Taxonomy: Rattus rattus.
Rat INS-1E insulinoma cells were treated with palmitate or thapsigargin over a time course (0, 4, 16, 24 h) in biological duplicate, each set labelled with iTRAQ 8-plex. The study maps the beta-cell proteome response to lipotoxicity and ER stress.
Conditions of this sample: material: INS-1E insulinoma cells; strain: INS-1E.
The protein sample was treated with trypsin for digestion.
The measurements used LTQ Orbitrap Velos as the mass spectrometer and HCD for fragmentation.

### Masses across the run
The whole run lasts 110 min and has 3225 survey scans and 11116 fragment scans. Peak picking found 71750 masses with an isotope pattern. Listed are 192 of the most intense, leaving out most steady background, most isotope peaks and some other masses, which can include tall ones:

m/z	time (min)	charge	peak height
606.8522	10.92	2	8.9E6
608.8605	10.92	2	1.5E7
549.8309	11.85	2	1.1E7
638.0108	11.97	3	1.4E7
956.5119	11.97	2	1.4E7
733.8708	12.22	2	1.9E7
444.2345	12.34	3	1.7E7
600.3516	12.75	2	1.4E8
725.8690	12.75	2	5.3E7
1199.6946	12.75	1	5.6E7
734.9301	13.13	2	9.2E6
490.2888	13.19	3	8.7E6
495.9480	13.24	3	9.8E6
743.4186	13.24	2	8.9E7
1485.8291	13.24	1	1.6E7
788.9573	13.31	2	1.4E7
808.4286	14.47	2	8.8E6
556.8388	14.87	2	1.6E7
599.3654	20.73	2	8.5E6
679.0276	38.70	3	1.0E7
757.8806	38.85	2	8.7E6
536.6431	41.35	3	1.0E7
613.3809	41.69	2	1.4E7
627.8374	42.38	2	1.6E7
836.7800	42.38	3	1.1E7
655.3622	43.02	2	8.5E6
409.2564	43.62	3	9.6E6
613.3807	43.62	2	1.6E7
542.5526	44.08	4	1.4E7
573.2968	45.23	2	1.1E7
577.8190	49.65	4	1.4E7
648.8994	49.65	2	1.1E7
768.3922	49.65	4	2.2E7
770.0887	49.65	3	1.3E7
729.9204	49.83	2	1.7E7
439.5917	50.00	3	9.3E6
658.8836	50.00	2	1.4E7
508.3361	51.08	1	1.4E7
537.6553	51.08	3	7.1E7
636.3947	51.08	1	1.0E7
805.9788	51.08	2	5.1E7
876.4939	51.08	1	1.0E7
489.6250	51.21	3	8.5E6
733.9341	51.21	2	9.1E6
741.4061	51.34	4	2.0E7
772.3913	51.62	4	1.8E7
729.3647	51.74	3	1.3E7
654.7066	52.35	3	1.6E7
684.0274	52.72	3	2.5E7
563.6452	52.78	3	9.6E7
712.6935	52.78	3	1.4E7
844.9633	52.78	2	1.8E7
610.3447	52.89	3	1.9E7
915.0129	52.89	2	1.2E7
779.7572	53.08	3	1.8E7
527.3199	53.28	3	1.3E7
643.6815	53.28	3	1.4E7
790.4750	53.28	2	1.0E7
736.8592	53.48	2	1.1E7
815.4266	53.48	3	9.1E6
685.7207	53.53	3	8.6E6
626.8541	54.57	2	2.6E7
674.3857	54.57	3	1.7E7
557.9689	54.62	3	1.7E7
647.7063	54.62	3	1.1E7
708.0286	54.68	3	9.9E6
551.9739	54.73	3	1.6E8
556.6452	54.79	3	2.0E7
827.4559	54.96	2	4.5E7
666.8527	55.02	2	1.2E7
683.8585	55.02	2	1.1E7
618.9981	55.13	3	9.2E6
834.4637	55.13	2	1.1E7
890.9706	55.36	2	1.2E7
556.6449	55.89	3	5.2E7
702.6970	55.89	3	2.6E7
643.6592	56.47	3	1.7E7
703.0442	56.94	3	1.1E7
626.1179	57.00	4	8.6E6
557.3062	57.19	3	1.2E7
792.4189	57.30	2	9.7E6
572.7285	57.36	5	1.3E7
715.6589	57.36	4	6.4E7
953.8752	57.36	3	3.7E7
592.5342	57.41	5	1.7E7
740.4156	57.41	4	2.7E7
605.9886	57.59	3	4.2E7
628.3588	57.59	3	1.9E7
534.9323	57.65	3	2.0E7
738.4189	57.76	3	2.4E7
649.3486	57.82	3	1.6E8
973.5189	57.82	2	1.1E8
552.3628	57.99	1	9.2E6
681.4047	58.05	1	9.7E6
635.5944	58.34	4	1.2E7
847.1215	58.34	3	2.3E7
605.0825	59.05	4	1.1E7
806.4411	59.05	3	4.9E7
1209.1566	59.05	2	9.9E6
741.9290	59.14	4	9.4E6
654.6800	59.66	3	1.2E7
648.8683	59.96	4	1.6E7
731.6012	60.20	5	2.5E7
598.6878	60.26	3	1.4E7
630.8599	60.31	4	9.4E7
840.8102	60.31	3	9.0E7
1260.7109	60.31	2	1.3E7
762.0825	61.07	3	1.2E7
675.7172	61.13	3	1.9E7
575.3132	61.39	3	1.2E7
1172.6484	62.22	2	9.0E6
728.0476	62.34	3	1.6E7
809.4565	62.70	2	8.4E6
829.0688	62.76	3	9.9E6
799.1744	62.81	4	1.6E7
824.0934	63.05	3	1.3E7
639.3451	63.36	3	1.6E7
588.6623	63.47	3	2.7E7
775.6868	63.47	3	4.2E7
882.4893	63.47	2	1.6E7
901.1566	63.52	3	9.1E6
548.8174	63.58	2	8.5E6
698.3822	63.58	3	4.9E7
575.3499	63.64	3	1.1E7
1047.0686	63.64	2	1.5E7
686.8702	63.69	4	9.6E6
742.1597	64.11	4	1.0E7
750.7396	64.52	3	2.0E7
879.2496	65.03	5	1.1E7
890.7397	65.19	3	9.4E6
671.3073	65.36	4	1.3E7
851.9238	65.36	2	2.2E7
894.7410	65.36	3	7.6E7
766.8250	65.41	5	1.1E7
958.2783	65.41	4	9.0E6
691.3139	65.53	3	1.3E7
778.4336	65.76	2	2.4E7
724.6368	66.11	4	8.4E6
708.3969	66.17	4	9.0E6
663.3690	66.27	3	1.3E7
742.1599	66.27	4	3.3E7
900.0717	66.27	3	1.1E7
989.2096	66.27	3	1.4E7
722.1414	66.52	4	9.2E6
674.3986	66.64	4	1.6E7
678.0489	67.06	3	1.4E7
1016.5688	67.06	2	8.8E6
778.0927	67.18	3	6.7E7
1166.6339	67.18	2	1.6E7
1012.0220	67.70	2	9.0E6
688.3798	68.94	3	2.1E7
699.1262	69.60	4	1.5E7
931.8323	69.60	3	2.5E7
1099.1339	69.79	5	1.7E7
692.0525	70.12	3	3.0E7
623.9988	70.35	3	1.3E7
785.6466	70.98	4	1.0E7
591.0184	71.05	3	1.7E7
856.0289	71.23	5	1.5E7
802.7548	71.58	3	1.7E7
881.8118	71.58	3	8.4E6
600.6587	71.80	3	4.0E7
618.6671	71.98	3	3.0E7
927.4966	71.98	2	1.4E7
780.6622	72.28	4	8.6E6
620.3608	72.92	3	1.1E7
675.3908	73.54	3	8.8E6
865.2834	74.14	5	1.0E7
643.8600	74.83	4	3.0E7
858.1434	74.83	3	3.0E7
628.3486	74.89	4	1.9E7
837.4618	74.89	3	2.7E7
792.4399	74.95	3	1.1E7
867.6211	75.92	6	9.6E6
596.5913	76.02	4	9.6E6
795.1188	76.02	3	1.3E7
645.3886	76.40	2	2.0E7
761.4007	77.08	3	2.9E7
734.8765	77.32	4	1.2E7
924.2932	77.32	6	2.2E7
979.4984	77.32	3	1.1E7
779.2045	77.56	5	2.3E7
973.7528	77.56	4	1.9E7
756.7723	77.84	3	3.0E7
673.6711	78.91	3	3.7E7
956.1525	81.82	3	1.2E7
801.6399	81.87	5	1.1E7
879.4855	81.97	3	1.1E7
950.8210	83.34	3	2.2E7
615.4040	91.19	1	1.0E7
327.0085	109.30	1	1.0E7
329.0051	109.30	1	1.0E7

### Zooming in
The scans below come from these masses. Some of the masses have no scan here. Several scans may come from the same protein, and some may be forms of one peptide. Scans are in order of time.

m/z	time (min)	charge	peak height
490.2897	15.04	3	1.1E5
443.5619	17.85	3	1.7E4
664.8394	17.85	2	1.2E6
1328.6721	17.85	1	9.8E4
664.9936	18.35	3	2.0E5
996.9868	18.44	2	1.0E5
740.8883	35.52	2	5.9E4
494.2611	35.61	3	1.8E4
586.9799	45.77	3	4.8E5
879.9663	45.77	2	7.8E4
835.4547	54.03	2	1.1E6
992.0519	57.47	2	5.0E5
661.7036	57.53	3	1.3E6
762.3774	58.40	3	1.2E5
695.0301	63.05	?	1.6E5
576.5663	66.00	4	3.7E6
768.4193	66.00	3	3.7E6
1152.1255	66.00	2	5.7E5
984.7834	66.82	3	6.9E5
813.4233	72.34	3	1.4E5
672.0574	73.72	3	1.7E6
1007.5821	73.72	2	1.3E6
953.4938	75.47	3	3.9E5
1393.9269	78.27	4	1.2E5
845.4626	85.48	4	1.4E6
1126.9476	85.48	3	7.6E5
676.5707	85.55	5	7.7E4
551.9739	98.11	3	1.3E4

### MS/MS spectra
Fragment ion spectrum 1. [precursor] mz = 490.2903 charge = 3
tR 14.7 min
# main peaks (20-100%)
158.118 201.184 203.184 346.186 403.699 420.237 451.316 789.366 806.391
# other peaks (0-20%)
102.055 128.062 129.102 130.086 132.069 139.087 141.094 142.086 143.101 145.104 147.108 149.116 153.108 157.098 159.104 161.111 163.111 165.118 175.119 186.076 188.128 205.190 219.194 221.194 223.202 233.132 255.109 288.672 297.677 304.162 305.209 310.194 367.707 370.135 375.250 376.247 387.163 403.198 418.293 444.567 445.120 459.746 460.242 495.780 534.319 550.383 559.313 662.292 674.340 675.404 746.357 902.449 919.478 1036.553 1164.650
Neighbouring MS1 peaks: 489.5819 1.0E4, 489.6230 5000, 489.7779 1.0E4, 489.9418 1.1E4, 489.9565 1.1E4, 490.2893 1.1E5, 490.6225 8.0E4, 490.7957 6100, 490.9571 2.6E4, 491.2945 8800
Best candidate: (+304.21)-DRDDIVK(+304.21) (secure, 99%)
Source protein: Plasma membrane calcium-transporting ATPase 1 (Atp2b1, P11505, Rattus norvegicus)
Assignments:
| m/z | ion |
|---|---|
| 403.699 | b4 2+ |
| 346.186 | b3 2+ |
| 420.237 | b1 |
| 451.316 | y1 |
| 806.391 | b4 |
| 789.366 | b4-NH3 |
| 674.340 | b3-NH3 |
| 387.163 | internal RDD |
| 460.242 | b5 2+ |
| 305.209 | whole tag |
| 550.383 | y2 |
| 288.672 | b2 2+ |
| 919.478 | b5 |
| 902.449 | b5-NH3 |
| 559.313 | b2-NH3 |

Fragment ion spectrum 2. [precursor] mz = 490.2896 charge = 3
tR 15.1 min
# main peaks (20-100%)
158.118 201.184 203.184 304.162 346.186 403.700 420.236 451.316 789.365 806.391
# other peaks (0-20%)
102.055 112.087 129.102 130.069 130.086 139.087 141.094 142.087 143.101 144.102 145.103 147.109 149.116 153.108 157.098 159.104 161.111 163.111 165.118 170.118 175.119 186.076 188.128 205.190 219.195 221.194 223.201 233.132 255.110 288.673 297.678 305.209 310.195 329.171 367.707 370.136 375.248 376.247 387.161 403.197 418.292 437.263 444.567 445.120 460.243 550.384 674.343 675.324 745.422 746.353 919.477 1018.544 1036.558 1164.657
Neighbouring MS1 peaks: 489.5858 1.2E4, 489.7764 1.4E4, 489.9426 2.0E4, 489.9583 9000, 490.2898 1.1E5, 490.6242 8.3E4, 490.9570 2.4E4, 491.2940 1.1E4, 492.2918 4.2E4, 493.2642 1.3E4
Same precursor as scan 1 and at about the same time. Shared peaks include scan 1's b2 2+, b3 2+, b4, b4 2+, b5, b5 2+, y1 and y2.
Best candidate: (+304.21)-DRDDIVK(+304.21) (secure, 99%)
Source protein: Plasma membrane calcium-transporting ATPase 1 (Atp2b1, P11505, Rattus norvegicus)
Assignments:
| m/z | ion |
|---|---|
| 403.700 | b4 2+ |
| 420.236 | b1 |
| 806.391 | b4 |
| 451.316 | y1 |
| 789.365 | b4-NH3 |
| 346.186 | b3 2+ |
| 674.343 | b3-NH3 |
| 305.209 | whole tag |
| 387.161 | internal RDD |
| 288.673 | b2 2+ |
| 460.243 | b5 2+ |
| 550.384 | y2 |
| 919.477 | b5 |
| 112.087 | Imm-R-NH3 |
| 1018.544 | b6 |

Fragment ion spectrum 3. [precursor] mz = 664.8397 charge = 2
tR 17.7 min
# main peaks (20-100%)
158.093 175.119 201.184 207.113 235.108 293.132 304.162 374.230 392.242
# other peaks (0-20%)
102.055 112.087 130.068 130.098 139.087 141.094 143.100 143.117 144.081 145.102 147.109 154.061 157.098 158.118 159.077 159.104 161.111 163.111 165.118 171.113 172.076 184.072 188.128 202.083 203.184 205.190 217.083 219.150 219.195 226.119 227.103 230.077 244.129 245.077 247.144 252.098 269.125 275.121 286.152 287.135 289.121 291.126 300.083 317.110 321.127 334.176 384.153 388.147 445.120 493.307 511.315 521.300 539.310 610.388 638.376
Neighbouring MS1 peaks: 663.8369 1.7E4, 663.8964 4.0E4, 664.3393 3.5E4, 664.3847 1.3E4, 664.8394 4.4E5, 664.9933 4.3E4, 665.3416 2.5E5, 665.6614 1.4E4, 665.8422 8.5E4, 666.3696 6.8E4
Best candidate: (+304.21)-SFVASNDER (secure, 99%)
Source protein: Plexin-B2 (Plxnb2, A6K7K6, Rattus norvegicus)
Assignments:
| m/z | ion |
|---|---|
| 175.119 | y1 |
| 304.162 | y2 |
| 158.093 | y1-NH3 |
| 392.242 | b1 |
| 287.135 | y2-NH3 |
| 112.087 | Imm-R-NH3 |
| 286.152 | y2-H2O |
| 539.310 | b2 |
| 317.110 | internal SND |
| 511.315 | a2 |
| 521.300 | b2-H2O |
| 102.055 | Imm-E |
| 388.147 | internal ASND |
| 610.388 | a3 |
| 638.376 | b3 |

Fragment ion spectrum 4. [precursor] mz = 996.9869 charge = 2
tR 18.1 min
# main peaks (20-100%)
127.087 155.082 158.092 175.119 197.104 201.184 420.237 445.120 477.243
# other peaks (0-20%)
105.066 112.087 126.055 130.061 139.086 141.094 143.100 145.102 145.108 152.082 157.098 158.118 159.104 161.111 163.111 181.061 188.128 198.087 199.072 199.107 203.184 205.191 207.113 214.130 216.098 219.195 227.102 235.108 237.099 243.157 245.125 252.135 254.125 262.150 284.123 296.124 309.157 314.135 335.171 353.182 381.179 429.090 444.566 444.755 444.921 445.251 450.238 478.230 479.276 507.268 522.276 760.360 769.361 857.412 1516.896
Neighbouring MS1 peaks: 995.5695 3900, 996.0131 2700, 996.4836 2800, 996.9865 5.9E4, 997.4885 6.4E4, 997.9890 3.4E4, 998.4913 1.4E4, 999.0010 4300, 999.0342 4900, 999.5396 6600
Best candidate: (+304.21)-DSFDGRGPPGPESQSR (secure, 99%)
Source protein: Nuclear receptor coactivator 5 (Ncoa5, A0A8I6AHM9, Rattus norvegicus)
Assignments:
| m/z | ion |
|---|---|
| 420.237 | b1 |
| 175.119 | y1 |
| 158.092 | y1-NH3 |
| 477.243 | y4 |
| 112.087 | Imm-R-NH3 |
| 252.135 | internal GPP |
| 245.125 | y2-NH3 |
| 381.179 | internal PGPE |
| 857.412 | y8 |
| 262.150 | y2 |
| 284.123 | internal GPE |
| 769.361 | b4 |
| 314.135 | internal PES |
| 760.360 | y7 |
| 479.276 | a2 |
| 507.268 | b2 |
| 478.230 | internal PPGPE |
| 296.124 | internal PES-H2O |
| 309.157 | internal GPPG |

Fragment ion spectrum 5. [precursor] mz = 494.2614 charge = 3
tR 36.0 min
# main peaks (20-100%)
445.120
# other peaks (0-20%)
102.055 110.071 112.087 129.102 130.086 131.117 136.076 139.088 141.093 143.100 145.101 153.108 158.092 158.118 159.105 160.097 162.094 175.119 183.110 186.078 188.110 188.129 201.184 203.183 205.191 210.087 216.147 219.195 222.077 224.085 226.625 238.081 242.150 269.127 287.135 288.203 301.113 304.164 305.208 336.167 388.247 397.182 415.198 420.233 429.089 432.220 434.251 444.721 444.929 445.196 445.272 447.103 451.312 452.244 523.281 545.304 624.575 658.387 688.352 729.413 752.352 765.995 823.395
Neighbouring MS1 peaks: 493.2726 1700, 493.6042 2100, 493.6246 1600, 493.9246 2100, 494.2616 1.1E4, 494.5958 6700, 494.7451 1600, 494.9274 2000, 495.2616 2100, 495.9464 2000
Best candidate: (+304.21)-M(+15.99)ANDAILQER (secure, 99%)
Source protein: Nuclear receptor coactivator 5 (Ncoa5, A0A8I6AHM9, Rattus norvegicus)
Assignments:
| m/z | ion |
|---|---|
| 175.119 | y1 |
| 545.304 | y4 |
| 452.244 | b1 |
| 658.387 | y5 |
| 158.092 | y1-NH3 |
| 688.352 | b4-CH4SO |
| 752.352 | b4 |
| 305.208 | whole tag |
| 432.220 | y3 |
| 102.055 | Imm-E |
| 304.164 | y2 |
| 729.413 | y6 |
| 112.087 | Imm-R-NH3 |
| 823.395 | b5 |
| 415.198 | y3-NH3 |
| 301.113 | internal AND |
| 523.281 | b2 |
| 287.135 | y2-NH3 |

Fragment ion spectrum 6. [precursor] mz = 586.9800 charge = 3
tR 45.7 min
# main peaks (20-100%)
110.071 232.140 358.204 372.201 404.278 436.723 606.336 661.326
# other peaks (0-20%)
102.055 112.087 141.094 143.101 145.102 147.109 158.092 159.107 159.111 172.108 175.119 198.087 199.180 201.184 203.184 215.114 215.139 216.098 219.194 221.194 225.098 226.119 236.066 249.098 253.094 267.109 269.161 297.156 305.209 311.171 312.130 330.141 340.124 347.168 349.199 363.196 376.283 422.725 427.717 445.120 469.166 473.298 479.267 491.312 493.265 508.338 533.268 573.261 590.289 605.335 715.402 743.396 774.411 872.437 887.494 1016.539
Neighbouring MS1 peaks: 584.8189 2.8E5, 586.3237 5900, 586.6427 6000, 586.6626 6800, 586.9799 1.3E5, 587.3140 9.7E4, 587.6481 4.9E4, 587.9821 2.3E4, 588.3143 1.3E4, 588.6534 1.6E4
Best candidate: (+304.21)-VSDHEILAGSVDGR (secure, 99%)
Source protein: WD repeat domain-containing protein 83 (Wdr83, Q5BLX8, Rattus norvegicus)
Assignments:
| m/z | ion |
|---|---|
| 606.336 | b3 |
| 110.071 | Imm-H |
| 232.140 | y2 |
| 372.201 | b4 2+ |
| 436.723 | b5 2+ |
| 661.326 | y7 |
| 404.278 | b1 |
| 774.411 | y8 |
| 590.289 | y6 |
| 158.092 | y1-NH3 |
| 887.494 | y9 |
| 743.396 | b4 |
| 175.119 | y1 |
| 330.141 | y3-NH3 |
| 102.055 | Imm-E |
| 491.312 | b2 |
| 215.114 | y2-NH3 |
| 305.209 | whole tag |
| 363.196 | b4-H2O 2+ |
| 225.098 | internal DH-CO |
| 715.402 | a4 |
| 427.717 | b5-H2O 2+ |
| 493.265 | b6 2+ |
| 267.109 | internal HE |
| 872.437 | b5 |
| 473.298 | b2-H2O |
| 376.283 | a1 |
| 249.098 | internal HE-H2O |
| 216.098 | internal AGS |
| 198.087 | internal AGS-H2O |
| 347.168 | y3 |
| 112.087 | Imm-R-NH3 |
| 533.268 | y5 |
| 340.124 | internal SDH |
| 1016.539 | y10 |
| 469.166 | internal SDHE |
| 253.094 | internal DH |
| 573.261 | y6-NH3 |

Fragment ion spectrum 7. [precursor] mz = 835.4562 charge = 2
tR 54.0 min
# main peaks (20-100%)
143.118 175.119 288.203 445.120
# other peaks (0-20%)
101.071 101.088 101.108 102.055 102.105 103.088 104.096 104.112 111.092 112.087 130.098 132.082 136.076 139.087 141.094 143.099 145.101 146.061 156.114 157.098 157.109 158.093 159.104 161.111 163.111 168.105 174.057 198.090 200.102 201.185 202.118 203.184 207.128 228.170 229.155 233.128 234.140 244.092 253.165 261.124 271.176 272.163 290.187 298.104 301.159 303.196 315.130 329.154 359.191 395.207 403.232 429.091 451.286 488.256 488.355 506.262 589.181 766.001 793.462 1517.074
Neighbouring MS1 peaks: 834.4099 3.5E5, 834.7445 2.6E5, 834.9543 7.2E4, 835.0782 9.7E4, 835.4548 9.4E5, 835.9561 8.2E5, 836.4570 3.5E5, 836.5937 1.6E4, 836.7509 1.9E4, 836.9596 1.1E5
Best candidate: no reliable match

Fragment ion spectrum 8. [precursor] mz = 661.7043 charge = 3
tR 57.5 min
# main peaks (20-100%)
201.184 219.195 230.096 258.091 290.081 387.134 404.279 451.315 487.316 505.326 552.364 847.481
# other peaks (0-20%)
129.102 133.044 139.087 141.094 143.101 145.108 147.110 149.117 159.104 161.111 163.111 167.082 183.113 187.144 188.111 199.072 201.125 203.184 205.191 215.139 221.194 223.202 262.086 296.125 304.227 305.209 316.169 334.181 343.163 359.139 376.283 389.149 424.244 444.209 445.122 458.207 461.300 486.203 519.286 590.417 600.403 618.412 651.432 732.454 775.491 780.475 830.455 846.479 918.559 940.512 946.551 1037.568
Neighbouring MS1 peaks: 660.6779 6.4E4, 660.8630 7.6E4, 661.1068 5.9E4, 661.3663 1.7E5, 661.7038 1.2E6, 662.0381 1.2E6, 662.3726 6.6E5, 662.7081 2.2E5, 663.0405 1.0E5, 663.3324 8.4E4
Best candidate: (+304.21)-VTLNDVPC(+57.02)EVTK(+304.21) (secure, 99%)
Source protein: Plexin-B2 (Plxnb2, A6K7K6, Rattus norvegicus)
Assignments:
| m/z | ion |
|---|---|
| 847.481 | b5 |
| 404.279 | b1 |
| 552.364 | y2 |
| 258.091 | internal PC(+57.02) |
| 387.134 | internal PC(+57.02)E |
| 230.096 | internal PC(+57.02)-CO |
| 451.315 | y1 |
| 505.326 | b2 |
| 487.316 | b2-H2O |
| 290.081 | internal C(+57.02)E |
| 305.209 | whole tag |
| 618.412 | b3 |
| 651.432 | y3 |
| 376.283 | a1 |
| 946.551 | b6 |
| 732.454 | b4 |
| 780.475 | y4 |
| 187.144 | internal TL-CO |
| 262.086 | internal C(+57.02)E-CO |
| 486.203 | internal VPC(+57.02)E |
| 940.512 | y5 |
| 215.139 | internal TL |
| 600.403 | b3-H2O |
| 1037.568 | y6 |
| 389.149 | internal C(+57.02)EV |
| 444.209 | internal TLND |
| 830.455 | b5-NH3 |
| 133.044 | Imm-C(cam) |
| 918.559 | a6 |
| 590.417 | a3 |
| 343.163 | internal LND |
| 519.286 | y6 2+ |
| 201.125 | internal VT |
| 183.113 | internal VT-H2O |

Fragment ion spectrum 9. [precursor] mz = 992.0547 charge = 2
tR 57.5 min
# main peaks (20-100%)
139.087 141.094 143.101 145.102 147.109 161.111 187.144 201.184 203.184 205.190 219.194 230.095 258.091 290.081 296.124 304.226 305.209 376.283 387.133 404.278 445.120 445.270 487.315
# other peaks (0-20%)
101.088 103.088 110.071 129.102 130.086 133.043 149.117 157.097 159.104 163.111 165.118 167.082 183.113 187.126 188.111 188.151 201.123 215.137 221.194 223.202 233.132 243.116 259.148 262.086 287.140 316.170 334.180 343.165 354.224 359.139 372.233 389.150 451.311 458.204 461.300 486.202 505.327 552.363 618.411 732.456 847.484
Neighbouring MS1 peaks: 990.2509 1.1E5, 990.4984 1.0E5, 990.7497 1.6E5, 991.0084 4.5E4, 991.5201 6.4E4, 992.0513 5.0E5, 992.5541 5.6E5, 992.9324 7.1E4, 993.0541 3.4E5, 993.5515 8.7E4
The same neutral mass as scan 8, at another charge and at about the same time. Shared peaks include that scan's b1, b2, b3, b4, b5, y1 and y2.
Best candidate: (+304.21)-VTLNDVPC(+57.02)EVTK(+304.21) (secure, 99%)
Source protein: Plexin-B2 (Plxnb2, A6K7K6, Rattus norvegicus)
Assignments:
| m/z | ion |
|---|---|
| 404.278 | b1 |
| 487.315 | b2-H2O |
| 376.283 | a1 |
| 305.209 | whole tag |
| 505.327 | b2 |
| 847.484 | b5 |
| 451.311 | y1 |
| 133.043 | Imm-C(cam) |
| 552.363 | y2 |
| 732.456 | b4 |
| 618.411 | b3 |

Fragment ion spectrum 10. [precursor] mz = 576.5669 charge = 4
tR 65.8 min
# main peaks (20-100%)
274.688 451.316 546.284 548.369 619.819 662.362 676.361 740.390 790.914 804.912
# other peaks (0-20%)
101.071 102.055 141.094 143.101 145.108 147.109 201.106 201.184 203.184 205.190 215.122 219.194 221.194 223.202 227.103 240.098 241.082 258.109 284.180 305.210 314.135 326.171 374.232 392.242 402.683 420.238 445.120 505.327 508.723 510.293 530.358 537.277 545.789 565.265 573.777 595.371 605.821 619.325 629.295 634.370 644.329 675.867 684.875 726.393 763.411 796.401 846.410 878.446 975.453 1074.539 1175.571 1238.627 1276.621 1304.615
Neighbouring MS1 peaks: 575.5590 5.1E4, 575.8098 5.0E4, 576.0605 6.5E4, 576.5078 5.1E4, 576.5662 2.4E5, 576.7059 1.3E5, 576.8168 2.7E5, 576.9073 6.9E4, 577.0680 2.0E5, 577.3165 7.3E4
Best candidate: (+304.21)-SLEEGRDFIQEFPK(+304.21) (secure, 99%)
Source protein: Cytosolic Fe-S cluster assembly factor NUBP2 (Nubp2, Q68FS1, Rattus norvegicus)
Assignments:
| m/z | ion |
|---|---|
| 548.369 | y2 |
| 274.688 | y2 2+ |
| 619.819 | b8 2+ |
| 546.284 | b7 2+ |
| 451.316 | y1 |
| 740.390 | b10 2+ |
| 676.361 | b9 2+ |
| 804.912 | b11 2+ |
| 102.055 | Imm-E |
| 392.242 | b1 |
| 101.071 | Imm-Q |
| 878.446 | b12 2+ |
| 505.327 | b2 |
| 634.370 | b3 |
| 305.210 | whole tag |
| 258.109 | internal QE |
| 763.411 | b4 |
| 1074.539 | b7-NH3 |
| 240.098 | internal QE-H2O |
| 530.358 | y2-H2O |
| 796.401 | b11-NH3 2+ |
| 1238.627 | b8 |
| 537.277 | b7-H2O 2+ |

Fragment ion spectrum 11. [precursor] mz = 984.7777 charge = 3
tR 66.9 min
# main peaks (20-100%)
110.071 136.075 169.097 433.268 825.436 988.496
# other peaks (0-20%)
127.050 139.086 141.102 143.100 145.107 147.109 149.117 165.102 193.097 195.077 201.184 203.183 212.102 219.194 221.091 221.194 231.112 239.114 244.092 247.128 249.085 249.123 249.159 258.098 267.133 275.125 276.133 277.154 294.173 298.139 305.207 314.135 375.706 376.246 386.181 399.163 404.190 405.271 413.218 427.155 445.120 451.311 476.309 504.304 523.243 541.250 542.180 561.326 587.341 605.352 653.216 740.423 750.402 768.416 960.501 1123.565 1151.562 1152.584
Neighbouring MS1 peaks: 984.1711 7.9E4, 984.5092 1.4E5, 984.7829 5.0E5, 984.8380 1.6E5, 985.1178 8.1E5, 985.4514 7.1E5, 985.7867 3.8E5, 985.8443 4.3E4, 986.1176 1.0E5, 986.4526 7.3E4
Best candidate: not identified

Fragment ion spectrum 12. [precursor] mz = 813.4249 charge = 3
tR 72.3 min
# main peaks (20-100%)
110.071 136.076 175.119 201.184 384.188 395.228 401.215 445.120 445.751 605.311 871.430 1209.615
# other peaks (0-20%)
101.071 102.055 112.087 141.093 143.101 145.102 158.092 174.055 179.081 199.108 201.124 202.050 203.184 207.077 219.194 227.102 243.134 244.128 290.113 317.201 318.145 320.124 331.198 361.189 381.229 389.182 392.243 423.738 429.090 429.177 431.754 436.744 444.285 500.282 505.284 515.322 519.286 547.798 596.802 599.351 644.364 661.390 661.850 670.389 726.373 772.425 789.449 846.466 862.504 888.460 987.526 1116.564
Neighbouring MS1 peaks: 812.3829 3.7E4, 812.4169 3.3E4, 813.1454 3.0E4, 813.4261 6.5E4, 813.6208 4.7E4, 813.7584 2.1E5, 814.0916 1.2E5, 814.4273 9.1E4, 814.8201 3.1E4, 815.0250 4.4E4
Best candidate: (+304.21)-RAEQTFGDLEVW(+31.99)AVVPER (probable, 90%)
Source protein: Pre-mRNA processing factor 40 homolog B (Prpf40b, A0ABK0M0G0, Rattus norvegicus)
Assignments:
| m/z | ion |
|---|---|
| 605.311 | b8 2+ |
| 175.119 | y1 |
| 401.215 | y3 |
| 384.188 | y3-NH3 |
| 871.430 | y7-NH3 |
| 395.228 | b4 2+ |
| 1209.615 | b8 |
| 445.751 | b5 2+ |
| 670.389 | y6 |
| 500.282 | y4 |
| 389.182 | internal VW(+31.99)A |
| 726.373 | b10 2+ |
| 331.198 | b3 2+ |
| 227.102 | internal PE |
| 547.798 | b7 2+ |
| 599.351 | y5 |
| 987.526 | y8 |
| 436.744 | b5-H2O 2+ |
| 789.449 | b4 |
| 661.390 | b3 |
| 290.113 | internal W(+31.99)A |
| 888.460 | y7 |
| 519.286 | b6 2+ |
| 661.850 | b9 2+ |
| 199.108 | internal PE-CO |
| 644.364 | b3-NH3 |
| 515.322 | b2-NH3 |
| 596.802 | b8-NH3 2+ |
| 320.124 | internal FGD |
| 102.055 | Imm-E |
| 101.071 | Imm-Q |
| 772.425 | b4-NH3 |
| 112.087 | Imm-R-NH3 |
| 243.134 | internal LE |
| 158.092 | y1-NH3 |
| 318.145 | internal VW(+31.99) |
| 1116.564 | y9 |

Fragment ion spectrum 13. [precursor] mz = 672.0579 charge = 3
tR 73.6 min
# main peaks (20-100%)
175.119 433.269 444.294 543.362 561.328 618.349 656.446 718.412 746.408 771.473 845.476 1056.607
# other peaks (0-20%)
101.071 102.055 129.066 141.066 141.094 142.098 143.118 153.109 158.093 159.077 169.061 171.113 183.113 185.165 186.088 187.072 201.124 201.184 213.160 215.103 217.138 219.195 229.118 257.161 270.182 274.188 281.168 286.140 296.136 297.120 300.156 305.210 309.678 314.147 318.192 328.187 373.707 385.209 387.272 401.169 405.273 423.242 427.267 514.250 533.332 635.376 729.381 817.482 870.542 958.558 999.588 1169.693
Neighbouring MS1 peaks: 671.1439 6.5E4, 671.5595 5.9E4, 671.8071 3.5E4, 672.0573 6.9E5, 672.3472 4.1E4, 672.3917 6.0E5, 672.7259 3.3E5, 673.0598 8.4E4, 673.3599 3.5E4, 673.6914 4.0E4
Best candidate: (+304.21)-QQGQVLGEVDLVGIVR (secure, 99%)
Source protein: Surfeit locus protein 1 (Surf4, A0A8L2UMZ7, Rattus norvegicus)
Assignments:
| m/z | ion |
|---|---|
| 746.408 | b4 |
| 433.269 | b1 |
| 656.446 | y6 |
| 444.294 | y4 |
| 845.476 | b5 |
| 175.119 | y1 |
| 771.473 | y7 |
| 1056.607 | y10 |
| 618.349 | b3 |
| 561.328 | b2 |
| 543.362 | y5 |
| 718.412 | y14-H2O 2+ |
| 187.072 | internal GE |
| 257.161 | y2-NH3 |
| 870.542 | y8 |
| 186.088 | internal QG |
| 270.182 | internal VLG |
| 101.071 | Imm-Q |
| 171.113 | internal LG |
| 817.482 | a5 |
| 185.165 | internal VL-CO |
| 274.188 | y2 |
| 385.209 | internal DLVG |
| 201.124 | internal EV-CO |
| 229.118 | internal EV |
| 1169.693 | y11 |
| 102.055 | Imm-E |
| 405.273 | a1 |
| 328.187 | internal VDL |
| 213.160 | internal VL |
| 305.210 | whole tag |
| 401.169 | internal GEVD |
| 427.267 | y4-NH3 |
| 300.156 | internal LGE |
| 158.093 | y1-NH3 |
| 314.147 | internal QGQ |
| 958.558 | b6 |
| 286.140 | internal GEV |
| 143.118 | internal LG-CO |
| 159.077 | internal GE-CO |
| 387.272 | y3 |
| 729.381 | b4-NH3 |
| 533.332 | a2 |
| 999.588 | y9 |
| 169.061 | internal GE-H2O |
| 215.103 | internal VD |

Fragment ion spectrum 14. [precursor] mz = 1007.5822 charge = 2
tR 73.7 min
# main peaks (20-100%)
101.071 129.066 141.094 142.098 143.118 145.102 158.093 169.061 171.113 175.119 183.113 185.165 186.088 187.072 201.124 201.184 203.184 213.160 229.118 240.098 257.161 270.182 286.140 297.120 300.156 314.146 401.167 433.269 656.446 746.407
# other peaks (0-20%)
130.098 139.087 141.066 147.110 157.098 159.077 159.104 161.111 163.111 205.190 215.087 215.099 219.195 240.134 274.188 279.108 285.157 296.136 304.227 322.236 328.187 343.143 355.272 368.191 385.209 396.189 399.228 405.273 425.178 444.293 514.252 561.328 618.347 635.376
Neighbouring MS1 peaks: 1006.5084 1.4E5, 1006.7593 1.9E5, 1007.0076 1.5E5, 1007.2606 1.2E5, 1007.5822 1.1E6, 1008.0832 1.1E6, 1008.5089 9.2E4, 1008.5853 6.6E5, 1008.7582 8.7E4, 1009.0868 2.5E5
The same neutral mass as scan 13, at another charge and at about the same time. Shared peaks include scan 13's b1, b2, b3, b4, y1, y2, y4 and y6.
Best candidate: (+304.21)-QQGQVLGEVDLVGIVR (secure, 99%)
Source protein: Surfeit locus protein 1 (Surf4, A0A8L2UMZ7, Rattus norvegicus)
Assignments:
| m/z | ion |
|---|---|
| 175.119 | y1 |
| 433.269 | b1 |
| 270.182 | internal VLG |
| 656.446 | y6 |
| 257.161 | y2-NH3 |
| 314.146 | internal QGQ |
| 158.093 | y1-NH3 |
| 746.407 | b4 |
| 300.156 | internal LGE |
| 401.167 | internal GEVD |
| 101.071 | Imm-Q |
| 286.140 | internal GEV |
| 285.157 | internal GQV |
| 405.273 | a1 |
| 444.293 | y4 |
| 618.347 | b3 |
| 328.187 | internal VDL |
| 385.209 | internal DLVG |
| 274.188 | y2 |
| 561.328 | b2 |
| 399.228 | internal VLGE |

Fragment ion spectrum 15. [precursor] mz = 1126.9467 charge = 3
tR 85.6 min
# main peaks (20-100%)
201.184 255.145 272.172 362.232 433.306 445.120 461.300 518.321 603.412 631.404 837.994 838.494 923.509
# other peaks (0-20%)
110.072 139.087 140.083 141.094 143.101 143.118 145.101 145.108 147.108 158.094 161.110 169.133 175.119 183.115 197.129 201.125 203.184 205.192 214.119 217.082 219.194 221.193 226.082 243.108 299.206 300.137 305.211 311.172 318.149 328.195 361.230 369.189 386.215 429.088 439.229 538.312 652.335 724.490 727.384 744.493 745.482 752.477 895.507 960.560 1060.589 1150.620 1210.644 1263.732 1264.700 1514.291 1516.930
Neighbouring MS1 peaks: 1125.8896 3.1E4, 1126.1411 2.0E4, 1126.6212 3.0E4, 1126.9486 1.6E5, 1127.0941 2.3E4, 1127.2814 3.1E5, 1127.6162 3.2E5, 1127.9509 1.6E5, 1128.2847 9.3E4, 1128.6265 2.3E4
Best candidate: (+304.21)-GVGIISEGNETVEDIAARLNIPVNQVNPR (secure, 99%)
Source protein: Sodium/potassium-transporting ATPase subunit alpha-1 (Atp1a1, P06685, Rattus norvegicus)
Assignments:
| m/z | ion |
|---|---|
| 362.232 | b1 |
| 518.321 | b3 |
| 461.300 | b2 |
| 631.404 | b4 |
| 838.494 | y15 2+ 13C |
| 923.509 | y8 |
| 433.306 | a2 |
| 837.994 | y15 2+ |
| 272.172 | y2 |
| 603.412 | a4 |
| 255.145 | y2-NH3 |
| 744.493 | b5 |
| 175.119 | y1 |
| 369.189 | y3-NH3 |
| 439.229 | internal PVNQ |
| 311.172 | internal PVN |
| 305.211 | whole tag |
| 201.125 | internal IS |
| 243.108 | internal NQ |
| 727.384 | y6 |
| 895.507 | y16 2+ |
| 197.129 | internal PV |
| 1150.620 | y10 |
| 1263.732 | y11 |
| 214.119 | internal VN |
| 386.215 | y3 |
| 169.133 | internal PV-CO |
| 652.335 | internal PVNQVN |
| 960.560 | b7 |
| 217.082 | internal SE |
| 158.094 | y1-NH3 |
| 183.115 | internal IS-H2O |

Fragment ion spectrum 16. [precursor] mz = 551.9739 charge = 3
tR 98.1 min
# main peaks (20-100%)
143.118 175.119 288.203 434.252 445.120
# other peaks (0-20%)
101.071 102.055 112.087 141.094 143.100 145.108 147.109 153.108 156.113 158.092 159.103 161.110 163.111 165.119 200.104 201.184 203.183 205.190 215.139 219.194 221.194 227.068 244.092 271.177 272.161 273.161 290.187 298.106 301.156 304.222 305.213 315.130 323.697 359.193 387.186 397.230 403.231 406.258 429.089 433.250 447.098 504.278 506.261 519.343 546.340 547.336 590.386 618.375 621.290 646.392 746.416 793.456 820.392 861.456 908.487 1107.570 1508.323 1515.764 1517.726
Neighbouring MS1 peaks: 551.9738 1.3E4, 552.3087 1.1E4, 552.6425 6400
Best candidate: no confident match

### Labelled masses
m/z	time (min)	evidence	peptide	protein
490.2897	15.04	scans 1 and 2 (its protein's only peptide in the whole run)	(+304.21)-DRDDIVK(+304.21)	Atp2b1 (rests on one peptide)
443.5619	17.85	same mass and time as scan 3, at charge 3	(+304.21)-SFVASNDER	Plxnb2
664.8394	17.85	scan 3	(+304.21)-SFVASNDER	Plxnb2
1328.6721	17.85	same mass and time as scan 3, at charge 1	(+304.21)-SFVASNDER	Plxnb2
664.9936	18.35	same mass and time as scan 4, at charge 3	(+304.21)-DSFDGRGPPGPESQSR	Ncoa5
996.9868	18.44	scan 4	(+304.21)-DSFDGRGPPGPESQSR	Ncoa5
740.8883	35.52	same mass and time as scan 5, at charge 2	(+304.21)-M(+15.99)ANDAILQER	Ncoa5
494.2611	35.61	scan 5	(+304.21)-M(+15.99)ANDAILQER	Ncoa5
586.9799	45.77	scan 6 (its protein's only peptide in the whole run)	(+304.21)-VSDHEILAGSVDGR	Wdr83 (rests on one peptide)
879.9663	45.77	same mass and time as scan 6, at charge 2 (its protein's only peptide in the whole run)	(+304.21)-VSDHEILAGSVDGR	Wdr83 (rests on one peptide)
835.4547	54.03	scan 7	unknown	-
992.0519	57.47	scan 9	(+304.21)-VTLNDVPC(+57.02)EVTK(+304.21)	Plxnb2
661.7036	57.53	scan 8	(+304.21)-VTLNDVPC(+57.02)EVTK(+304.21)	Plxnb2
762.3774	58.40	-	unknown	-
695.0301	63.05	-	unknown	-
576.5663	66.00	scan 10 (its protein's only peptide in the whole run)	(+304.21)-SLEEGRDFIQEFPK(+304.21)	Nubp2 (rests on one peptide)
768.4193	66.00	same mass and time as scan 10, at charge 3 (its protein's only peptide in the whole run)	(+304.21)-SLEEGRDFIQEFPK(+304.21)	Nubp2 (rests on one peptide)
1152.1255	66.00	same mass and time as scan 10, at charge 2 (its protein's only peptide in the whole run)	(+304.21)-SLEEGRDFIQEFPK(+304.21)	Nubp2 (rests on one peptide)
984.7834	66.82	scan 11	unknown	-
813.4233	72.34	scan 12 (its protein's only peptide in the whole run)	(+304.21)-RAEQTFGDLEVW(+31.99)AVVPER	Prpf40b (rests on one peptide)
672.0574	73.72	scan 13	(+304.21)-QQGQVLGEVDLVGIVR	Surf4
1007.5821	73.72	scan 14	(+304.21)-QQGQVLGEVDLVGIVR	Surf4
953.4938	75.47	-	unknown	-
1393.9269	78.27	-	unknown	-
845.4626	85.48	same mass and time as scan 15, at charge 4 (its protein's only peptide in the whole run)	(+304.21)-GVGIISEGNETVEDIAARLNIPVNQVNPR	Atp1a1 (rests on one peptide)
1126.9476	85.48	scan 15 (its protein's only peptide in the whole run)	(+304.21)-GVGIISEGNETVEDIAARLNIPVNQVNPR	Atp1a1 (rests on one peptide)
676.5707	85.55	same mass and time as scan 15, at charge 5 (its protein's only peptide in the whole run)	(+304.21)-GVGIISEGNETVEDIAARLNIPVNQVNPR	Atp1a1 (rests on one peptide)
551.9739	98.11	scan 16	unknown	-

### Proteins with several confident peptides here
- Scans 3, 8 and 9: 2 peptides of Plexin-B2 (Plxnb2, A6K7K6, Rattus norvegicus). These scans cover residues 142-150 and 933-944 of its 1841 residues.
- Scans 4 and 5: 2 peptides of Nuclear receptor coactivator 5 (Ncoa5, A0A8I6AHM9, Rattus norvegicus). These scans cover residues 157-172 and 323-332 of its 586 residues.